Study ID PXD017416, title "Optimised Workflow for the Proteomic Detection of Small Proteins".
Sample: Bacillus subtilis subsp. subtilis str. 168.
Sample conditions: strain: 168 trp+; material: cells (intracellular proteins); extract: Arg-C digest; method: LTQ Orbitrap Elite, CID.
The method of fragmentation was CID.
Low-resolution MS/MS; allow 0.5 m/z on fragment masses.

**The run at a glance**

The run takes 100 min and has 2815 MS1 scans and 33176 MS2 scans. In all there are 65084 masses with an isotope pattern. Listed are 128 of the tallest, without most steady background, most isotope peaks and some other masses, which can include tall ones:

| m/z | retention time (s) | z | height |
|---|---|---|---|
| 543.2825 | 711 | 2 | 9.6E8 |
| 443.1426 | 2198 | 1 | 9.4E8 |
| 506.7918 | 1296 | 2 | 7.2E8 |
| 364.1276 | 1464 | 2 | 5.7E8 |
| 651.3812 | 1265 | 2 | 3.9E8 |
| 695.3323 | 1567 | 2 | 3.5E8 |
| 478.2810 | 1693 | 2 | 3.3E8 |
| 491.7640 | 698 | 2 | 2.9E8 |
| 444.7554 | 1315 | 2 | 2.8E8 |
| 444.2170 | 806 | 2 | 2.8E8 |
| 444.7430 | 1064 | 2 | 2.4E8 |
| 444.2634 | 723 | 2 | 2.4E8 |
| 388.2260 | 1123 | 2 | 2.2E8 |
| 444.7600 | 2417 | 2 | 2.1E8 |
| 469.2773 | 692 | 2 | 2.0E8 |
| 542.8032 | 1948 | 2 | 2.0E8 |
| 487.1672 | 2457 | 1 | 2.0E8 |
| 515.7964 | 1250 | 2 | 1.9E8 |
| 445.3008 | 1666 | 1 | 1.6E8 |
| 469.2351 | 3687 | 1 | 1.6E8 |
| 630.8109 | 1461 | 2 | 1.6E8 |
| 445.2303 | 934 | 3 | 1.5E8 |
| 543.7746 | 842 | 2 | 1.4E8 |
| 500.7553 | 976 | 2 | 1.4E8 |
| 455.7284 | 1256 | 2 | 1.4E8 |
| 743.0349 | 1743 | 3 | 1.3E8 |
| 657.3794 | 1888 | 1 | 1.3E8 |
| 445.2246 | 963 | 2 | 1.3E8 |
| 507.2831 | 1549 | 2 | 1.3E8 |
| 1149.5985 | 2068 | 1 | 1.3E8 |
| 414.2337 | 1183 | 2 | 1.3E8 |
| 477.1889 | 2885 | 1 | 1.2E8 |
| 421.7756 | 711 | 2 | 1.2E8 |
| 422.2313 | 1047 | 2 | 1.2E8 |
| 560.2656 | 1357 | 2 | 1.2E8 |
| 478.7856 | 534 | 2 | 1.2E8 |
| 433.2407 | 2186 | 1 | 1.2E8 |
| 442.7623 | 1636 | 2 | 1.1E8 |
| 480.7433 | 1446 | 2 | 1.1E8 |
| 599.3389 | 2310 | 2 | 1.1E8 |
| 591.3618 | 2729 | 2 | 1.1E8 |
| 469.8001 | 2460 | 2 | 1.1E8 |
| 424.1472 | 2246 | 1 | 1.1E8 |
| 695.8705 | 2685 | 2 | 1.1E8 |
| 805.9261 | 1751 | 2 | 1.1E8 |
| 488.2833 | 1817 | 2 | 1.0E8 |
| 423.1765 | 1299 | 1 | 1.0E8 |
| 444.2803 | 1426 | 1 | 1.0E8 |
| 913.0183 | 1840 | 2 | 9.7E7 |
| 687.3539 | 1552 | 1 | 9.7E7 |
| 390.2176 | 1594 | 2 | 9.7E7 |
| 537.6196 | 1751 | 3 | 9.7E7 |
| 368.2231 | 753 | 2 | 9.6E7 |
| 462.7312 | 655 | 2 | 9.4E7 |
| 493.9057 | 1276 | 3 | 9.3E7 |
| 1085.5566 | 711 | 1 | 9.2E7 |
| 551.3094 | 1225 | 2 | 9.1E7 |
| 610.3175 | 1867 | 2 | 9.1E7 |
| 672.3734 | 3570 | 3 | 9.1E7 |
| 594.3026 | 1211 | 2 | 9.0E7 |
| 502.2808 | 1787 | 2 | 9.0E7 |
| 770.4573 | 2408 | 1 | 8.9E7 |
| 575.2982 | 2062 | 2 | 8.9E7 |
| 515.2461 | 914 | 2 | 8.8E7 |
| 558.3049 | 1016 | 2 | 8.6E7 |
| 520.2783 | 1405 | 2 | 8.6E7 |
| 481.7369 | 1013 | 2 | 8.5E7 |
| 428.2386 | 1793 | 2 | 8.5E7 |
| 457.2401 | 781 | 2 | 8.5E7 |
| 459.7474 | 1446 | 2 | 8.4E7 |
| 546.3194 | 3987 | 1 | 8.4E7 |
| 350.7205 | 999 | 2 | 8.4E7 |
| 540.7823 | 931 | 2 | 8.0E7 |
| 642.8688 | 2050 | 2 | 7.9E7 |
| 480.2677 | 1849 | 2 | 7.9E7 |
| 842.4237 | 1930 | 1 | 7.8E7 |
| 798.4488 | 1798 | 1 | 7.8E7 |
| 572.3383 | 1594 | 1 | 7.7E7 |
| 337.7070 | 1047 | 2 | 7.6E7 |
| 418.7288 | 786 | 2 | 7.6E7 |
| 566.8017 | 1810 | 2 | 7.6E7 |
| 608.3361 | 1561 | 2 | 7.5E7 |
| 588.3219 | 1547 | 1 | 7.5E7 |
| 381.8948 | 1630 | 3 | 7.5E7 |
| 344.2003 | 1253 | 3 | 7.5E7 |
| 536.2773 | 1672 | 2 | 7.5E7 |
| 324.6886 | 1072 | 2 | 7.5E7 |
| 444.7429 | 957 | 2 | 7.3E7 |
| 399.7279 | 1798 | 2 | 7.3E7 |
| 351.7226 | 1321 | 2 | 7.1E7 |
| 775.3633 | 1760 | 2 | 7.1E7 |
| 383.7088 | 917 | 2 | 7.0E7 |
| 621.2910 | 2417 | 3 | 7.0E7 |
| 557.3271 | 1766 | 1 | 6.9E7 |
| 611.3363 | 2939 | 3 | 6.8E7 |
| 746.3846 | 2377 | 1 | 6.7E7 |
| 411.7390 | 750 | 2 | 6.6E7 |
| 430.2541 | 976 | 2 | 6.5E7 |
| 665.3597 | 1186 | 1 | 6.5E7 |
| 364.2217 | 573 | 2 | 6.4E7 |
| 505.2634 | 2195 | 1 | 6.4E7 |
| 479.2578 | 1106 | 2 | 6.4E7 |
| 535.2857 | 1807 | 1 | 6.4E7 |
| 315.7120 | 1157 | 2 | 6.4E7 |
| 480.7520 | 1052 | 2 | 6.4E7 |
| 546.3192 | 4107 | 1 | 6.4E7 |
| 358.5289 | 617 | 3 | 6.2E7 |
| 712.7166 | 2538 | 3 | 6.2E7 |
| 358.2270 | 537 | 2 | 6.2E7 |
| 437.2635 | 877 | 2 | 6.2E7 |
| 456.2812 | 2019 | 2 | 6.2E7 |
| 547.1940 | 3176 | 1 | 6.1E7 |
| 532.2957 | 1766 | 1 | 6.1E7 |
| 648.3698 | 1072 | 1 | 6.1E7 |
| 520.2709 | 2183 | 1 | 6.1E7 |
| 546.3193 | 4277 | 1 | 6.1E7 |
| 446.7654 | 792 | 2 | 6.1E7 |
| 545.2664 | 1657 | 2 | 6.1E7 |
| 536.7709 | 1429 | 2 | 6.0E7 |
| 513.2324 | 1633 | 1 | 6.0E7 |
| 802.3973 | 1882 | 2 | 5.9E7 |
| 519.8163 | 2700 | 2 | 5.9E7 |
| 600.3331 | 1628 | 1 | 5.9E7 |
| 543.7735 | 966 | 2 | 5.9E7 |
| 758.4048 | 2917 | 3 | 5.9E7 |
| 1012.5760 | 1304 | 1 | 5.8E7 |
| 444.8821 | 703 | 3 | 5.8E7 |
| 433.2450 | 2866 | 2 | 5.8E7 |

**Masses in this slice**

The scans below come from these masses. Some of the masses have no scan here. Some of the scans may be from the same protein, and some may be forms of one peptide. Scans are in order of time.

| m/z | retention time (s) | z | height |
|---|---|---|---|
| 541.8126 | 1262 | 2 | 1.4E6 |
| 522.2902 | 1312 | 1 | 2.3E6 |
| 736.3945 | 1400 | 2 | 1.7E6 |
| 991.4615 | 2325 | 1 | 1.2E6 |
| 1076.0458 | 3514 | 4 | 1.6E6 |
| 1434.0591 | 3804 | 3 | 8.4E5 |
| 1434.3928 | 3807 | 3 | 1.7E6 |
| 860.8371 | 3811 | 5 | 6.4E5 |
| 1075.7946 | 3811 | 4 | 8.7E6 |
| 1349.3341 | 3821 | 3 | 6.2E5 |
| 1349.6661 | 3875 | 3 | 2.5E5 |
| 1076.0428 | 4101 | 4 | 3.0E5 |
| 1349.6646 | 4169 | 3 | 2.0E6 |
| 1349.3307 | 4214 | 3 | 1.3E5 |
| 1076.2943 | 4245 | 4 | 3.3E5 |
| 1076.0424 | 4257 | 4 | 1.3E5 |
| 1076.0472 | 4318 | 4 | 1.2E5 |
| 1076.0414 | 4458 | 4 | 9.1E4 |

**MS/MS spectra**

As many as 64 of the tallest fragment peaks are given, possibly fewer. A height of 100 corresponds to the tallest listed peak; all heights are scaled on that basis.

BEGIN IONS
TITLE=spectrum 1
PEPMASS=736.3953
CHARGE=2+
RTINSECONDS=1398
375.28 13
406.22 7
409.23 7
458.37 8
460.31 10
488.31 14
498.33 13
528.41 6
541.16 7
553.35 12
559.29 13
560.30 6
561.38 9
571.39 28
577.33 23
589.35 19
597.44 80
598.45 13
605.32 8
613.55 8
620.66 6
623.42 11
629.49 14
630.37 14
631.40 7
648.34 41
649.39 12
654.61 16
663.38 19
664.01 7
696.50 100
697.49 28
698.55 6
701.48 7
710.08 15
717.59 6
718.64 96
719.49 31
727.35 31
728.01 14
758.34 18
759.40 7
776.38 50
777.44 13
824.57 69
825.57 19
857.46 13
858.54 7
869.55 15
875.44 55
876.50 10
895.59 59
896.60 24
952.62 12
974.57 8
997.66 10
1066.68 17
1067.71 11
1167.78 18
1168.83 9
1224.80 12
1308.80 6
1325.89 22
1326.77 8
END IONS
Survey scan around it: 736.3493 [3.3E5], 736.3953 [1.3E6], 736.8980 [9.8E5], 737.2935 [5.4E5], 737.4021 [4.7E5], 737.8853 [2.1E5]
First choice: VRELVVQAGNTGTQ
Confidence: 99%
Ions assigned:
| m/z | ion |
|---|---|
| 696.50 | b6 |
| 597.44 | b5 |
| 824.57 | b7 |
| 895.59 | b8 |
| 875.44 | y9 |
| 776.38 | y8 |
| 648.34 | y7 |
| 727.35 | precursor-H2O²⁺ |
| 697.49 | b6 isotope |
| 896.60 | b8 isotope |
| 577.33 | y6 |
| 1325.89 | b13 |
| 825.57 | b7 isotope |
| 1167.78 | b11 |
| 1066.68 | b10 |
| 498.33 | b4 |
| 777.44 | y8 isotope |
| 559.29 | y6-H2O |
| 598.45 | b5 isotope |
| 857.46 | y9-H2O |
| 1224.80 | b12 |
| 649.39 | y7 isotope |
| 952.62 | b9 |
| 1067.71 | b10 isotope |
| 876.50 | y9 isotope |
| 1168.83 | b11 isotope |
| 1326.77 | b13 isotope |
| 974.57 | y10 |
| 406.22 | y4 |
| 1308.80 | b13-NH3 |

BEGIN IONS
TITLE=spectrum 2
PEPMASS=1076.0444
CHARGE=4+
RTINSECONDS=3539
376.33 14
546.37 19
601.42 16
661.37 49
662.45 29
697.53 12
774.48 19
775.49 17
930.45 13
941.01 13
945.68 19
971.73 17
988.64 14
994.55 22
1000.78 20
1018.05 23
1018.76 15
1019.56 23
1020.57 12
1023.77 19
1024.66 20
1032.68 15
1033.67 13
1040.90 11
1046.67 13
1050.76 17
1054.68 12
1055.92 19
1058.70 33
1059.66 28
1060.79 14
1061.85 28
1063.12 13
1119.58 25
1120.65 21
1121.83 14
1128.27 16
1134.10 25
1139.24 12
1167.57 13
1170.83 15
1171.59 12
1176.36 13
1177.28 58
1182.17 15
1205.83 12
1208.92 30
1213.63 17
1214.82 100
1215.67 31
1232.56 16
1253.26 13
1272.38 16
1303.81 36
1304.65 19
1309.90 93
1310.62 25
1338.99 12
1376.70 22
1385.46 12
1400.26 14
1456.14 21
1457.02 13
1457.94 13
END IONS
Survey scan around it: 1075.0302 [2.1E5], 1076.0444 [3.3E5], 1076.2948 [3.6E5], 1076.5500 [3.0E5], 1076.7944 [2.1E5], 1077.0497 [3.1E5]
First choice: no reliable match

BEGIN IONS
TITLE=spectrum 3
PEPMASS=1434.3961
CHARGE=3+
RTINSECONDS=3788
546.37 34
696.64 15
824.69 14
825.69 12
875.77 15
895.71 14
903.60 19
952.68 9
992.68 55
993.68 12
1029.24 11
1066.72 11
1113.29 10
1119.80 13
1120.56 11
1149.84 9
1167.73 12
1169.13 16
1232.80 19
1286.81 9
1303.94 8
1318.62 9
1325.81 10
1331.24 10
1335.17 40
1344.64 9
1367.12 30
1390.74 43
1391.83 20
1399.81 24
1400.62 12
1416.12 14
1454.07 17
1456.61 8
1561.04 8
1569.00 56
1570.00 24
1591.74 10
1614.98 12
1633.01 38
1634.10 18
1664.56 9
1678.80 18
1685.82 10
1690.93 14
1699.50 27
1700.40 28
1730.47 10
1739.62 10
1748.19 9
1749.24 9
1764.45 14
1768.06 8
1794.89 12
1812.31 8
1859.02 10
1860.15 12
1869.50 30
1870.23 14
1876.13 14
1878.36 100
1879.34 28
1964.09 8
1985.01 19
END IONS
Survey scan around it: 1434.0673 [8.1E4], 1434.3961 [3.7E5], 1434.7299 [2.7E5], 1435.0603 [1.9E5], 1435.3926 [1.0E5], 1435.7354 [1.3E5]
First choice: VRELVVQAGNTGTQDKATDLQ(+0.98)SIQDEISALTDEIDGISNR
Confidence: 45%
Runners-up: VRELVVQAGNTGTQDKATDLQSIQ(+0.98)DEISALTDEIDGISNR - 30%; VRELVVQAGNTGTQ(+0.98)DKATDLQSIQDEISALTDEIDGISNR - 10%
Ions assigned, taking the likeliest candidate:
| m/z | ion |
|---|---|
| 1878.36 | b35²⁺ |
| 1569.00 | b15 |
| 992.68 | b19²⁺ |
| 1390.74 | y13 |
| 1335.17 | b25²⁺ |
| 1633.01 | y15 |
| 546.37 | y5 |
| 1869.50 | b35-H2O²⁺ |
| 1367.12 | y25²⁺ |
| 1570.00 | b15 isotope |
| 1399.81 | b26²⁺ |
| 1391.83 | y13 isotope |
| 903.60 | y8 |
| 1232.80 | y11 |
| 1634.10 | y15 isotope |
| 1454.07 | b14 |
| 696.64 | b6 |
| 1764.45 | b33²⁺ |
| 895.71 | b8 |
| 824.69 | b7 |
| 1876.13 | y17 |
| 1119.80 | y10 |
| 1167.73 | b11 |
| 1860.15 | y17-NH3 isotope |
| 1614.98 | y15-H2O |
| 1066.72 | b10 |
| 1730.47 | y33-H2O²⁺ |
| 1325.81 | b13 |
| 1859.02 | y17-NH3 |
| 1739.62 | y33²⁺ |
| 1149.84 | b11-H2O |
| 1286.81 | y12-NH3 |
| 952.68 | b9 |
| 1812.31 | b34-H2O²⁺ |
| 1768.06 | b17 |
| 1456.61 | b27²⁺ |

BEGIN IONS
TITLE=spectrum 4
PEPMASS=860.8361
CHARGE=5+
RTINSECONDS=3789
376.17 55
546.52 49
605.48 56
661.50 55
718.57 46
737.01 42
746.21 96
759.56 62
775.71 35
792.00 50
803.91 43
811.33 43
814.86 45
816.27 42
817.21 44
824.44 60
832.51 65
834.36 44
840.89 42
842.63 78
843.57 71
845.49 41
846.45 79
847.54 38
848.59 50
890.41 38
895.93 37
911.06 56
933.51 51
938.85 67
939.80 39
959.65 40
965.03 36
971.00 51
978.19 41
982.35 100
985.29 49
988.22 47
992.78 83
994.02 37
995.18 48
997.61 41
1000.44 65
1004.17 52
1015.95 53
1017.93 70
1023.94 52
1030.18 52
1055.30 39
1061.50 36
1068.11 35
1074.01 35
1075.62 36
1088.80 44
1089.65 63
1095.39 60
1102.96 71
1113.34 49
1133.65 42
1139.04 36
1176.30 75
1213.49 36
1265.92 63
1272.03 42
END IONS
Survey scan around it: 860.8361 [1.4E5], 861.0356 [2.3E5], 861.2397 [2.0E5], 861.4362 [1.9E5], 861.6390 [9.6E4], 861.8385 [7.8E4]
First choice: VRELVVQAGNTGTQDKATDLQSIQDEISALTDEIDGISNR
Confidence: 99%
Ions assigned:
| m/z | ion |
|---|---|
| 992.78 | b19²⁺ or y27³⁺ |
| 1102.96 | y20²⁺ |
| 824.44 | b7 |
| 661.50 | y6 |
| 376.17 | y3 |
| 1113.34 | b21²⁺ |
| 1213.49 | b23²⁺ |

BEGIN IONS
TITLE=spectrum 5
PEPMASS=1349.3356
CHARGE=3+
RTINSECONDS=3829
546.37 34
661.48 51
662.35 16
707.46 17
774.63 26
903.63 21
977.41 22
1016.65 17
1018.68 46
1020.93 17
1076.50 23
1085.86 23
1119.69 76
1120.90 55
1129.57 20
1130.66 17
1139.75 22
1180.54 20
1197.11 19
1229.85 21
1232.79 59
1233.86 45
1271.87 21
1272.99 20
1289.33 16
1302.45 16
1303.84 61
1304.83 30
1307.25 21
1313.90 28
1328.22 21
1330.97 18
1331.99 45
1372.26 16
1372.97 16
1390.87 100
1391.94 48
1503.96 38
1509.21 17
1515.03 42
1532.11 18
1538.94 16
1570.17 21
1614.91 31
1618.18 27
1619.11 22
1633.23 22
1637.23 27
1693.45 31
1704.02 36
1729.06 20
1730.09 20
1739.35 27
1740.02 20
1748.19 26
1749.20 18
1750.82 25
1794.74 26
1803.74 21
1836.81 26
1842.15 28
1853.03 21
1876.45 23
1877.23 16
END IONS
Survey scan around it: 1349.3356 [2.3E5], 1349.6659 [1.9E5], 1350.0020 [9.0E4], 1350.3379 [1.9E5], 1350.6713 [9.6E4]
First choice: ELVVQAGNTGTQDKATDLQ(+0.98)SIQDEISALTDEIDGISNR
Confidence: 35%
Runners-up: ELVVQAGNTGTQDKATDLQSIQ(+0.98)DEISALTDEIDGISNR - 30%; ELVVQAGNTGTQ(+0.98)DKATDLQSIQDEISALTDEIDGISNR - 15%; ELVVQAGN(+0.98)TGTQDKATDLQSIQDEISALTDEIDGISNR - 10%
Ions assigned, taking the likeliest candidate:
| m/z | ion |
|---|---|
| 1390.87 | y13 |
| 1119.69 | y10 |
| 1303.84 | y12 |
| 1232.79 | y11 |
| 661.48 | y6 |
| 1391.94 | y13 isotope |
| 1018.68 | y9 |
| 1233.86 | y11 isotope |
| 1515.03 | b29²⁺ |
| 1503.96 | y14 |
| 1704.02 | y32²⁺ |
| 546.37 | y5 |
| 1693.45 | b32²⁺ |
| 1304.83 | y12 isotope |
| 1842.15 | b18 |
| 1313.90 | b13 |
| 1739.35 | y33²⁺ |
| 1637.23 | b31²⁺ |
| 774.63 | y7 |
| 1794.74 | y34-H2O²⁺ |
| 1803.74 | y34²⁺ |
| 1853.03 | y35²⁺ |
| 903.63 | y8 |
| 1730.09 | b17 isotope |
| 1729.06 | b17 |
| 1372.26 | b26²⁺ |
| 662.35 | y6 isotope |

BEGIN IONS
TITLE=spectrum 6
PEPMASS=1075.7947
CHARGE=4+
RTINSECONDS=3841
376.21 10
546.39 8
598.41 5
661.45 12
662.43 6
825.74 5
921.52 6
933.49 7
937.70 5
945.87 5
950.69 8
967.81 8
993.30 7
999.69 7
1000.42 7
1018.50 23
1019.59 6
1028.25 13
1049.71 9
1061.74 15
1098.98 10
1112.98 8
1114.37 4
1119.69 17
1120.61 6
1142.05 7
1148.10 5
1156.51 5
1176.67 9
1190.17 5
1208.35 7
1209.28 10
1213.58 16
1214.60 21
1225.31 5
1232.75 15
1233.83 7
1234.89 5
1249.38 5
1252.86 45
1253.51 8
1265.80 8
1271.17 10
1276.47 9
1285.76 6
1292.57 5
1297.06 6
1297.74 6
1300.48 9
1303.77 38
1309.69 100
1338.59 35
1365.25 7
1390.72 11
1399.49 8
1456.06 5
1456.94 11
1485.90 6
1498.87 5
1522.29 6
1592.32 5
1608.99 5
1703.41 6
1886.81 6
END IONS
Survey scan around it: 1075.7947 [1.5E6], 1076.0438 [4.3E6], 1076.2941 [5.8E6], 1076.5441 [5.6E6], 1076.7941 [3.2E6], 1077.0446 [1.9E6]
Same neutral mass as scan 4, at another charge. The peaks in common include scan 4's b21²⁺, b23²⁺, y3 and y6.
First choice: VRELVVQAGNTGTQDKATDLQSIQDEISALTDEIDGISNR
Confidence: 90%
Ions assigned:
| m/z | ion |
|---|---|
| 1303.77 | y12 |
| 1018.50 | y9 |
| 1119.69 | y10 |
| 1213.58 | b23²⁺ |
| 1232.75 | y11 |
| 661.45 | y6 |
| 1390.72 | y13 |
| 376.21 | y3 |
| 1176.67 | b33³⁺ |
| 1112.98 | b21²⁺ |
| 546.39 | y5 |
| 1399.49 | b26²⁺ |
| 1233.83 | y11 isotope |
| 1019.59 | y9 isotope |
| 1485.90 | y14-H2O |
| 1120.61 | y10 isotope |
| 1285.76 | y12-H2O |
| 662.43 | y6 isotope |
| 1703.41 | y32²⁺ |
| 1456.06 | b27²⁺ |
| 1608.99 | y30-H2O²⁺ |

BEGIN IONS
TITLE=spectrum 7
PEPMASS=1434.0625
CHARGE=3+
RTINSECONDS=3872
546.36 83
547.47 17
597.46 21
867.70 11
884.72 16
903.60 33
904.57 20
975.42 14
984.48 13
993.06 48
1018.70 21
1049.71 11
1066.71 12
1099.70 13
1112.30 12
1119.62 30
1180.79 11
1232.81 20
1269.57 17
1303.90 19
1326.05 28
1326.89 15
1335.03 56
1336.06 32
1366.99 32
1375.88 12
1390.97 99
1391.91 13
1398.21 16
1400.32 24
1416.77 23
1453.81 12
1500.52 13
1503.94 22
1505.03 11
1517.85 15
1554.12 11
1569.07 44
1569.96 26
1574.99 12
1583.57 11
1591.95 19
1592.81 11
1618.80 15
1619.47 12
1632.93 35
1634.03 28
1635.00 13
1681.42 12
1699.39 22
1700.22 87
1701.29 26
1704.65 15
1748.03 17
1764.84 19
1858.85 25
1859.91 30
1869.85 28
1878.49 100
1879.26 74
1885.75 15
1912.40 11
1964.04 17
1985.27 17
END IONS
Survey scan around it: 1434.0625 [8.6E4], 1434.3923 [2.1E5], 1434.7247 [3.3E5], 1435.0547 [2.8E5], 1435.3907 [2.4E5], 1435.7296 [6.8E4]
Same neutral mass as scan 6, in a different charge state. Shared peaks include scan 6's y5, y9, y10, y11, y12 and y13.
First choice: VRELVVQAGNTGTQDKATDLQSIQDEISALTDEIDGISNR
Confidence: 90%
Ions assigned:
| m/z | ion |
|---|---|
| 1390.97 | y13 |
| 546.36 | y5 |
| 1335.03 | b25²⁺ |
| 1569.07 | b15 |
| 1632.93 | y15 |
| 903.60 | y8 |
| 1366.99 | y25²⁺ |
| 1119.62 | y10 |
| 1634.03 | y15 isotope |
| 1326.05 | b13 or b25-H2O²⁺ |
| 1569.96 | b15 isotope |
| 1699.39 | b32²⁺ |
| 1503.94 | y14 |
| 1018.70 | y9 |
| 597.46 | b5 |
| 904.57 | y8 isotope |
| 1232.81 | y11 |
| 1303.90 | y12 |
| 547.47 | y5 isotope |
| 1748.03 | y16 |
| 1391.91 | y13 isotope |
| 1453.81 | b14 |
| 1066.71 | b10 |
| 867.70 | a8 |
| 1505.03 | y14 isotope |

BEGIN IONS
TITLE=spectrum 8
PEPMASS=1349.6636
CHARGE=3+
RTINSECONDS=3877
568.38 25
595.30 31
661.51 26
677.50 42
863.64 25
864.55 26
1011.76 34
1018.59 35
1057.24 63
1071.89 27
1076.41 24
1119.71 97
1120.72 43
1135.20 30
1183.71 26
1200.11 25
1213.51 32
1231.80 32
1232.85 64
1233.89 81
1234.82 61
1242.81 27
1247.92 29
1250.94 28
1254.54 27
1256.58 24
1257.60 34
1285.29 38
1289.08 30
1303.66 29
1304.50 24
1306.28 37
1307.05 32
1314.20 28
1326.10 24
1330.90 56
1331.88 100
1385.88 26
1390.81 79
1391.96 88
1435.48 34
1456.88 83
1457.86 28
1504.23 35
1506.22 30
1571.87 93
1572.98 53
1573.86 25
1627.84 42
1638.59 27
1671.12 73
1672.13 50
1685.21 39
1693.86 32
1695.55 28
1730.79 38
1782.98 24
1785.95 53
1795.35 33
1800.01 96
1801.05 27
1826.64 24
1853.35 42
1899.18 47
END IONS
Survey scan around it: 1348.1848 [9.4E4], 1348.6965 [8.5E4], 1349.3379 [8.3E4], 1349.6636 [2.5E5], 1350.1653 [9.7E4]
First choice: ELVVQAGNTGTQDKATDLQ(+0.98)SIQDEISALTDEIDGISNR selected as M+1
Confidence: 15%
Runners-up: ELVVQAGNTGTQDKATDLQSIQ(+0.98)DEISALTDEIDGISNR selected as M+1 - 15%; ELVVQ(+0.98)AGNTGTQ(+0.98)DKATDLQSIQDEISALTDEIDGISNR - 10%; ELVVQ(+0.98)AGN(+0.98)TGTQDKATDLQSIQDEISALTDEIDGISNR - 5%; none of these - 55%
Ions assigned, taking the likeliest candidate:
| m/z | ion |
|---|---|
| 1119.71 | y10 |
| 1390.81 | y13 |
| 1232.85 | y11 |
| 1120.72 | y10 isotope |
| 1853.35 | y35²⁺ |
| 1018.59 | y9 |
| 661.51 | y6 |

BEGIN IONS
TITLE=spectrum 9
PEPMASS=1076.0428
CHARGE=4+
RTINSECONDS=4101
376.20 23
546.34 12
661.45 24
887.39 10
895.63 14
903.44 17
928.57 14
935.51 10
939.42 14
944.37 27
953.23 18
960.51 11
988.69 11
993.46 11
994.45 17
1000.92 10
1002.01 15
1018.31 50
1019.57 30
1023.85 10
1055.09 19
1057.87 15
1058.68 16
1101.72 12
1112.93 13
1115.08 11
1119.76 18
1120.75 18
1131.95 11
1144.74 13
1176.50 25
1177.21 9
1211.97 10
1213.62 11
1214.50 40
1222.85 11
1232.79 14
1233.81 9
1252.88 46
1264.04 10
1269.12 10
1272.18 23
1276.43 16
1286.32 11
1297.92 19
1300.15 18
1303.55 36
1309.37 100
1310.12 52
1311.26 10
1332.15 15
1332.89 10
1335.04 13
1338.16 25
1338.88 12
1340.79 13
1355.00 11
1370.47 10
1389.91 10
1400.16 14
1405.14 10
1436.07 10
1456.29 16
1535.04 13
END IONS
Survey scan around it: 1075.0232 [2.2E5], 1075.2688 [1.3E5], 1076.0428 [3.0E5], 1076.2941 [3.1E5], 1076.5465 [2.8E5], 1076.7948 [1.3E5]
First choice: VRELVVQAGNTGTQDKATDLQSIQDEISALTDEIDGISNR selected as M+1
Confidence: 20%
Runners-up: VRELVVQAGNTGTQ(+0.98)DKATDLQSIQDEISALTDEIDGISNR - 20%; VRELVVQAGN(+0.98)TGTQDKATDLQSIQDEISALTDEIDGISNR - 20%; VRELVVQ(+0.98)AGNTGTQDKATDLQSIQDEISALTDEIDGISNR - 10%; none of these - 30%
Ions assigned, taking the likeliest candidate:
| m/z | ion |
|---|---|
| 1309.37 | b37³⁺ |
| 1018.31 | y9 |
| 1303.55 | y12 |
| 1338.16 | b38³⁺ |
| 1176.50 | b33³⁺ |
| 661.45 | y6 |
| 376.20 | y3 |
| 1119.76 | y10 |
| 903.44 | y8 |
| 1232.79 | y11 |
| 895.63 | b8 |
| 1112.93 | b21²⁺ |
| 1335.04 | b25²⁺ |
| 1535.04 | b29²⁺ |
| 546.34 | y5 |
| 1213.62 | b23²⁺ |
| 1023.85 | b29³⁺ |
| 1233.81 | y11 isotope |

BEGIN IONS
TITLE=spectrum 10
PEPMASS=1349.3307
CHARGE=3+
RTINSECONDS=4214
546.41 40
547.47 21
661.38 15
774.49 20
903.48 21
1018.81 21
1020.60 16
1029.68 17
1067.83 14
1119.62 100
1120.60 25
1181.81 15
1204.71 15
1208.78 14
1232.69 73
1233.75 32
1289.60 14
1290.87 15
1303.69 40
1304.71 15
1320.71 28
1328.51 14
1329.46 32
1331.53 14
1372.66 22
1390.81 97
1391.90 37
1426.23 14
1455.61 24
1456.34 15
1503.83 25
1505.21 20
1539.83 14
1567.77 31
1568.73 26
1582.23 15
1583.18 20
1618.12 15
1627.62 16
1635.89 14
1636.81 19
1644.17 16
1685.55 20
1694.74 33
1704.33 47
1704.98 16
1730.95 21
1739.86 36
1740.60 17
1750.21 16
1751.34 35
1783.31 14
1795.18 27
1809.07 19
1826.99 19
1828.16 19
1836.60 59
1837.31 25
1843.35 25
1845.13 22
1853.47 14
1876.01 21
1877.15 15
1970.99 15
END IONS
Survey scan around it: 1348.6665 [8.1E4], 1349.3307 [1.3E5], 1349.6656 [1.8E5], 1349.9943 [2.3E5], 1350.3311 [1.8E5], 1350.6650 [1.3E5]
First choice: ELVVQAGNTGTQ(+0.98)DKATDLQSIQDEISALTDEIDGISNR
Confidence: 30%
Runners-up: ELVVQAGNTGTQDKATDLQ(+0.98)SIQDEISALTDEIDGISNR - 25%; ELVVQAGNTGTQDKATDLQSIQDEISALTDEIDGISNR selected as M+1 - 10%; ELVVQAGNTGTQDKATDLQSIQ(+0.98)DEISALTDEIDGISNR - 5%; none of these - 30%
Ions assigned, taking the likeliest candidate:
| m/z | ion |
|---|---|
| 1119.62 | y10 |
| 1390.81 | y13 |
| 1232.69 | y11 |
| 546.41 | y5 |
| 1303.69 | y12 |
| 1391.90 | y13 isotope |
| 1233.75 | y11 isotope |
| 1567.77 | y29²⁺ |
| 1120.60 | y10 isotope |
| 1503.83 | y14 |
| 1372.66 | b26²⁺ or y13-H2O |
| 903.48 | y8 |
| 1876.01 | y17 |
| 774.49 | y7 |
| 1826.99 | b35-H2O²⁺ |
| 1636.81 | b31²⁺ |
| 1029.68 | b20²⁺ or y19-H2O²⁺ |
| 1020.60 | b20-H2O²⁺ or y28-H2O³⁺ |
| 1304.71 | y12 isotope |
| 1970.99 | b19 or y18-H2O |
| 1877.15 | y17 isotope |
| 661.38 | y6 |

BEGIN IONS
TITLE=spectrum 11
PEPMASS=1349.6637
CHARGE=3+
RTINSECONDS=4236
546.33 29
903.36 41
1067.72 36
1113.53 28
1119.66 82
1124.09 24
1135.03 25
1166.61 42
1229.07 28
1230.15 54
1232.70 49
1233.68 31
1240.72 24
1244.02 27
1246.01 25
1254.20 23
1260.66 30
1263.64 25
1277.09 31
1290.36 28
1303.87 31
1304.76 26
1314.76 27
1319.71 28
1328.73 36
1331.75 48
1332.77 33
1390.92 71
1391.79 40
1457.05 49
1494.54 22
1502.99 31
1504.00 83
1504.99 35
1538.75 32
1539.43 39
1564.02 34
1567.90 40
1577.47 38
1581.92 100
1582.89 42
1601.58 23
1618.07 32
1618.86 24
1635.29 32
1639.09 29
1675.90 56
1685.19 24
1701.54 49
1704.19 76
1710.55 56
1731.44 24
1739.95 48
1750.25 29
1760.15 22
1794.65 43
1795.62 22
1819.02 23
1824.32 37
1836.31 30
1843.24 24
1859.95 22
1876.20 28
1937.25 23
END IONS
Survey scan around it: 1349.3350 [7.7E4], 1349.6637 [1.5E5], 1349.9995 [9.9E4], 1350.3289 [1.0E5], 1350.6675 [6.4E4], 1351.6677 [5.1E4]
First choice: ELVVQAGN(+0.98)TGTQDKATDLQSIQ(+0.98)DEISALTDEIDGISNR
Confidence: 15%
Runners-up: ELVVQAGN(+0.98)TGTQDKATDLQ(+0.98)SIQDEISALTDEIDGISNR - 15%; ELVVQAGNTGTQ(+0.98)DKATDLQSIQ(+0.98)DEISALTDEIDGISNR - 10%; ELVVQAGNTGTQ(+0.98)DKATDLQ(+0.98)SIQDEISALTDEIDGISNR - 10%; none of these - 50%
Ions assigned, taking the likeliest candidate:
| m/z | ion |
|---|---|
| 1504.00 | y14 |
| 1119.66 | y10 |
| 1704.19 | y32²⁺ |
| 1390.92 | y13 |
| 1675.90 | y31²⁺ |
| 1232.70 | y11 |
| 1739.95 | y33²⁺ |
| 903.36 | y8 |
| 1391.79 | y13 isotope |
| 1567.90 | y29²⁺ |
| 1539.43 | y28²⁺ |
| 1504.99 | y14 isotope |
| 1564.02 | b30-H2O²⁺ |
| 1303.87 | y12 |
| 1233.68 | y11 isotope |
| 1836.31 | b35²⁺ |
| 546.33 | y5 |
| 1314.76 | b13 |
| 1304.76 | y12 isotope |
| 1685.19 | b32-H2O²⁺ |
| 1843.24 | b18 |
| 1937.25 | b37²⁺ |
| 1859.95 | y17-NH3 |

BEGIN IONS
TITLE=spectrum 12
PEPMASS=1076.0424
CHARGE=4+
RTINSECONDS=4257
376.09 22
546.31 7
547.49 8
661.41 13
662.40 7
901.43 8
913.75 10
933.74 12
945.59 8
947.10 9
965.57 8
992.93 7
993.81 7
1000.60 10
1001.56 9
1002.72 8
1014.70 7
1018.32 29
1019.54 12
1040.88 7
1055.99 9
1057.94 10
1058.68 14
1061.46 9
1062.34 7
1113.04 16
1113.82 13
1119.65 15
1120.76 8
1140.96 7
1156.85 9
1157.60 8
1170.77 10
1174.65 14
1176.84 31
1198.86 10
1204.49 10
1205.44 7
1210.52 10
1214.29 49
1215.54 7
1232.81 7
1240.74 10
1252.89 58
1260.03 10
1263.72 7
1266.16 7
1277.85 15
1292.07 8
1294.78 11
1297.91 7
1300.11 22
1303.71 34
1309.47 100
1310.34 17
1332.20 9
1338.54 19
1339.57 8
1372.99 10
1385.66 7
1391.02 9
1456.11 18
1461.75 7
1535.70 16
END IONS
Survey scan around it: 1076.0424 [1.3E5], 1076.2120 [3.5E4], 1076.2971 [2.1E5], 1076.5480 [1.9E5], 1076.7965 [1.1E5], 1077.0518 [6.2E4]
First choice: VRELVVQAGNTGTQDKATDLQSIQDEISALTDEIDGISNR selected as M+1
Confidence: 30%
Runners-up: VRELVVQ(+0.98)AGNTGTQDKATDLQSIQDEISALTDEIDGISNR - 15%; VRELVVQAGNTGTQ(+0.98)DKATDLQSIQDEISALTDEIDGISNR - 10%; VRELVVQAGN(+0.98)TGTQDKATDLQSIQDEISALTDEIDGISNR - 10%; none of these - 35%
Ions assigned, taking the likeliest candidate:
| m/z | ion |
|---|---|
| 1309.47 | b37³⁺ |
| 1214.29 | b34³⁺ |
| 1303.71 | y12 |
| 376.09 | y3 |
| 1456.11 | b27²⁺ |
| 1113.04 | b21²⁺ |
| 1119.65 | y10 |
| 661.41 | y6 |
| 1000.60 | y9-H2O |
| 1156.85 | b22²⁺ |
| 1061.46 | b30³⁺ |
| 1120.76 | y10 isotope |
| 1232.81 | y11 |
| 1215.54 | y11-NH3 |
| 662.40 | y6 isotope |
| 546.31 | y5 |

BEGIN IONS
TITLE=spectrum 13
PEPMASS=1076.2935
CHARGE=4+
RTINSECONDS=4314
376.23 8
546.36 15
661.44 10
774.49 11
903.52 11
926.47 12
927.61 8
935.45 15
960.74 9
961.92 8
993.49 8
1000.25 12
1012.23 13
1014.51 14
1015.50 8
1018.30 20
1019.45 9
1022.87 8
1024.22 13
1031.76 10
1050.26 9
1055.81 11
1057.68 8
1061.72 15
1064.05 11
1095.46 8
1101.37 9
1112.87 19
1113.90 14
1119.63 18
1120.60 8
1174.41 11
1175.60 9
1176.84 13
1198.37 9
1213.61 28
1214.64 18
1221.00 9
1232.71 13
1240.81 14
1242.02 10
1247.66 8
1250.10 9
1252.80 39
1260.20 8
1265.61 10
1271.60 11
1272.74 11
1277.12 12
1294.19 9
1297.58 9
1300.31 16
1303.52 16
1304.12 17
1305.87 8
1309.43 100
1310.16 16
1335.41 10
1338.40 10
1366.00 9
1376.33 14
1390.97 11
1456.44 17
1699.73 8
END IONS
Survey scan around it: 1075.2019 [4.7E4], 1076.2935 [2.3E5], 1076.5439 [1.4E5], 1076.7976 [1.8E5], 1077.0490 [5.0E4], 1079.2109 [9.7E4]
First choice: VRELVVQAGN(+0.98)TGTQDKATDLQSIQDEISALTDEIDGISNR selected as M+1
Confidence: 80%
Runners-up: none of these - 20%
Ions assigned:
| m/z | ion |
|---|---|
| 1309.43 | b37³⁺ |
| 1252.80 | b35³⁺ |
| 1213.61 | b23²⁺ |
| 1119.63 | y10 |
| 1456.44 | b27²⁺ |
| 1303.52 | y12 or b37-H2O³⁺ |
| 546.36 | y5 |
| 1061.72 | b30³⁺ |
| 1232.71 | y11 |
| 1176.84 | b33³⁺ |
| 1024.22 | b29³⁺ |
| 774.49 | y7 |
| 903.52 | y8 |
| 1390.97 | b26-H2O²⁺ or y13 |
| 1335.41 | b25²⁺ |
| 661.44 | y6 |
| 376.23 | y3 |
| 1120.60 | y10 isotope |
| 1699.73 | b32²⁺ |
| 1095.46 | b31³⁺ |

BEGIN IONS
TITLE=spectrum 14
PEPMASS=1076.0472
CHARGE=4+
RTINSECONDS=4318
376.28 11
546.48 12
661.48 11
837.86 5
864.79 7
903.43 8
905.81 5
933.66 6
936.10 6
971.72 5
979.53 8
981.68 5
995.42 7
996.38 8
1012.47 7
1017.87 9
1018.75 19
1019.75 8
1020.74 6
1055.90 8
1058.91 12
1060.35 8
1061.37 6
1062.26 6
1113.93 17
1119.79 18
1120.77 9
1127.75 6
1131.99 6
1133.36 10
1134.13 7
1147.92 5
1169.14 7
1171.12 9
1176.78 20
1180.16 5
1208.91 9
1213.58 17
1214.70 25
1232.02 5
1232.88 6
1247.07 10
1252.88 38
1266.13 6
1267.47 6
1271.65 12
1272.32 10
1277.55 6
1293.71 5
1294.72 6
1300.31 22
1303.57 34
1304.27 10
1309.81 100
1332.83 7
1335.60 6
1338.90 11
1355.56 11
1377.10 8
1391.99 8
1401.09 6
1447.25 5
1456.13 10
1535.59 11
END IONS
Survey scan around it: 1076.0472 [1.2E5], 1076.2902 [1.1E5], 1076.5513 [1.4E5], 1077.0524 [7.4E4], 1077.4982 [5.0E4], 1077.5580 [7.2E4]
First choice: VRELVVQAGNTGTQDKATDLQSIQDEISALTDEIDGISNR selected as M+1
Confidence: 20%
Runners-up: VRELVVQAGNTGTQDKATDLQ(+0.98)SIQDEISALTDEIDGISNR - 15%; VRELVVQ(+0.98)AGNTGTQDKATDLQSIQDEISALTDEIDGISNR - 15%; VRELVVQAGNTGTQ(+0.98)DKATDLQSIQDEISALTDEIDGISNR - 15%; none of these - 35%
Ions assigned, taking the likeliest candidate:
| m/z | ion |
|---|---|
| 1214.70 | y11-H2O |
| 1018.75 | y9 |
| 1119.79 | y10 |
| 1213.58 | b23²⁺ |
| 1271.65 | b36³⁺ |
| 546.48 | y5 |
| 661.48 | y6 |
| 376.28 | y3 |
| 1456.13 | b27²⁺ |
| 1120.77 | y10 isotope |
| 1019.75 | y9 isotope |
| 903.43 | y8 |
| 995.42 | y18²⁺ |
| 1277.55 | b24²⁺ |
| 1232.88 | y11 |
| 1267.47 | y23²⁺ |
| 1147.92 | b22-H2O²⁺ |

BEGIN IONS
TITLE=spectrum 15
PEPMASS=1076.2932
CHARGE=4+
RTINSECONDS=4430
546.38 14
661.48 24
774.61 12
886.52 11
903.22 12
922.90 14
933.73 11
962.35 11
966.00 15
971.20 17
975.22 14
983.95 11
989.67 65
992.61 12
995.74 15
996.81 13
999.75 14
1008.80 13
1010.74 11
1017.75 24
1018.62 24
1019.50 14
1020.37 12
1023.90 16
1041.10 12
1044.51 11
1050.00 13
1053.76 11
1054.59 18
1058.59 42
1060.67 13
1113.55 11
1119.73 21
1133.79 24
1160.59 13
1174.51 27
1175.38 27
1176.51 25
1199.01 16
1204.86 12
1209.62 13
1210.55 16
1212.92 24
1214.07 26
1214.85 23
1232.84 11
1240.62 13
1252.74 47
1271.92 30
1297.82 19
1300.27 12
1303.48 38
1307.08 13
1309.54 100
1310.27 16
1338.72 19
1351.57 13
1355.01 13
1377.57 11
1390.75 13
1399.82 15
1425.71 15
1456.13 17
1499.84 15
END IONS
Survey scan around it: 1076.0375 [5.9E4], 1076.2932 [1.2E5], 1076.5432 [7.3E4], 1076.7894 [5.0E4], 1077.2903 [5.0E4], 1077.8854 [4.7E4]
First choice: VRELVVQAGN(+0.98)TGTQDKATDLQSIQDEISALTDEIDGISNR selected as M+1
Confidence: 75%
Runners-up: VRELVVQAGNTGTQDKATDLQSIQ(+0.98)DEISALTDEIDGISNR selected as M+1 - 15%; none of these - 10%
Ions assigned, taking the likeliest candidate:
| m/z | ion |
|---|---|
| 1309.54 | b37³⁺ |
| 1252.74 | b35³⁺ |
| 1271.92 | b36³⁺ |
| 1214.07 | b23²⁺ |
| 661.48 | y6 |
| 1119.73 | y10 |
| 1499.84 | b28²⁺ |
| 1399.82 | b26²⁺ |
| 546.38 | y5 |
| 1390.75 | y13 |
| 1050.00 | b20²⁺ |
| 774.61 | y7 |
| 1204.86 | b23-H2O²⁺ |
| 886.52 | y8-NH3 |
| 1232.84 | y11 |
| 1113.55 | b21²⁺ |

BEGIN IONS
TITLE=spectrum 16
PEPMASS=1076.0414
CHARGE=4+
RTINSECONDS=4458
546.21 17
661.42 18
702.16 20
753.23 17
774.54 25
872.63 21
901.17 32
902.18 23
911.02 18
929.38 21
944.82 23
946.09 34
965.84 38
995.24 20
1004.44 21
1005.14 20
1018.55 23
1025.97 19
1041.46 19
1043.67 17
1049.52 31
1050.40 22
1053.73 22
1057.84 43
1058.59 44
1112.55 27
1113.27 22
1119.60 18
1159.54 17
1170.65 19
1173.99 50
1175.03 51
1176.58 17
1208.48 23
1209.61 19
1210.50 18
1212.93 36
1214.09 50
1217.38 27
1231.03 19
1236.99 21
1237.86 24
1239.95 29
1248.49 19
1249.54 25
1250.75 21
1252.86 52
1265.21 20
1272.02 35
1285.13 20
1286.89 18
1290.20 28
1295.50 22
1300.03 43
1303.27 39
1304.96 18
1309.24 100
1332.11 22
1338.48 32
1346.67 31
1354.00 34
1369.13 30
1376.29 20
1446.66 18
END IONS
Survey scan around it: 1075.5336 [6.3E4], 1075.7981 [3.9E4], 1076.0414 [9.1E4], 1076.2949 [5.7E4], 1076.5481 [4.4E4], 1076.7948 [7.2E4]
First choice: VRELVVQAGNTGTQDKATDLQSIQDEISALTDEIDGISNR selected as M+1
Confidence: 50%
Runners-up: VRELVVQ(+0.98)AGNTGTQDKATDLQSIQDEISALTDEIDGISNR - 10%; VRELVVQAGN(+0.98)TGTQDKATDLQSIQDEISALTDEIDGISNR - 5%; VRELVVQAGNTGTQDKATDLQSIQ(+0.98)DEISALTDEIDGISNR - 5%; none of these - 30%
Ions assigned, taking the likeliest candidate:
| m/z | ion |
|---|---|
| 1309.24 | b37³⁺ |
| 1214.09 | b34³⁺ |
| 1212.93 | b23²⁺ |
| 1049.52 | b20²⁺ or b10-NH3 |
| 774.54 | y7 |
| 1018.55 | y9 |
| 1113.27 | b21²⁺ |
| 1376.29 | b39³⁺ |
| 995.24 | y18²⁺ |
| 661.42 | y6 |
| 1119.60 | y10 |
| 1159.54 | y21²⁺ or y33³⁺ |
| 1176.58 | b33³⁺ |
| 546.21 | y5 |

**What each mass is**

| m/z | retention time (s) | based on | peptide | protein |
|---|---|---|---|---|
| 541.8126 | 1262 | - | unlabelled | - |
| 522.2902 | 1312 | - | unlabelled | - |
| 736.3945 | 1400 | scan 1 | VRELVVQAGNTGTQ | hag |
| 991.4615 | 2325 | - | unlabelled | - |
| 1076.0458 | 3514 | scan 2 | unlabelled | - |
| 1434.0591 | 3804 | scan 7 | VRELVVQAGNTGTQDKATDLQSIQDEISALTDEIDGISNR | hag |
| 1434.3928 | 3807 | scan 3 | VRELVVQAGNTGTQDKATDLQ(+0.98)SIQDEISALTDEIDGISNR (site uncertain) | hag |
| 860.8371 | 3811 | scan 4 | VRELVVQAGNTGTQDKATDLQSIQDEISALTDEIDGISNR | hag |
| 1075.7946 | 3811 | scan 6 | VRELVVQAGNTGTQDKATDLQSIQDEISALTDEIDGISNR | hag |
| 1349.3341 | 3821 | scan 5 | ELVVQAGNTGTQDKATDLQ(+0.98)SIQDEISALTDEIDGISNR (site uncertain) | hag |
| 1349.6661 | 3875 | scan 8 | ELVVQAGNTGTQDKATDLQ(+0.98)SIQDEISALTDEIDGISNR selected as M+1 (only a guess) | hag, if the peptide is right |
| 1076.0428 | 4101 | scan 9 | VRELVVQAGNTGTQDKATDLQSIQDEISALTDEIDGISNR selected as M+1 (only a guess) | hag, if the peptide is right |
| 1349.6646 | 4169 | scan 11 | ELVVQAGN(+0.98)TGTQDKATDLQSIQ(+0.98)DEISALTDEIDGISNR (only a guess) | hag, if the peptide is right |
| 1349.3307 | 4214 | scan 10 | ELVVQAGNTGTQ(+0.98)DKATDLQSIQDEISALTDEIDGISNR (only a guess) | hag, if the peptide is right |
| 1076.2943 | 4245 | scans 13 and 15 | VRELVVQAGN(+0.98)TGTQDKATDLQSIQDEISALTDEIDGISNR selected as M+1 (uncertain) | hag, if the peptide is right |
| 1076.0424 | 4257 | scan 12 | VRELVVQAGNTGTQDKATDLQSIQDEISALTDEIDGISNR selected as M+1 (only a guess) | hag, if the peptide is right |
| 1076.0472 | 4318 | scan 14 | VRELVVQAGNTGTQDKATDLQSIQDEISALTDEIDGISNR selected as M+1 (only a guess) | hag, if the peptide is right |
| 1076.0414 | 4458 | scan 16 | VRELVVQAGNTGTQDKATDLQSIQDEISALTDEIDGISNR selected as M+1 (uncertain) | hag, if the peptide is right |

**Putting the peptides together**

- Scans 1, 3, 4, 5, 6, 7 and 15: 3 peptides of Flagellin (hag, P02968). These scans cover residues 90-129 of its 304 residues. Scans 8, 9, 10, 11, 12, 13, 14 and 16 may belong here too.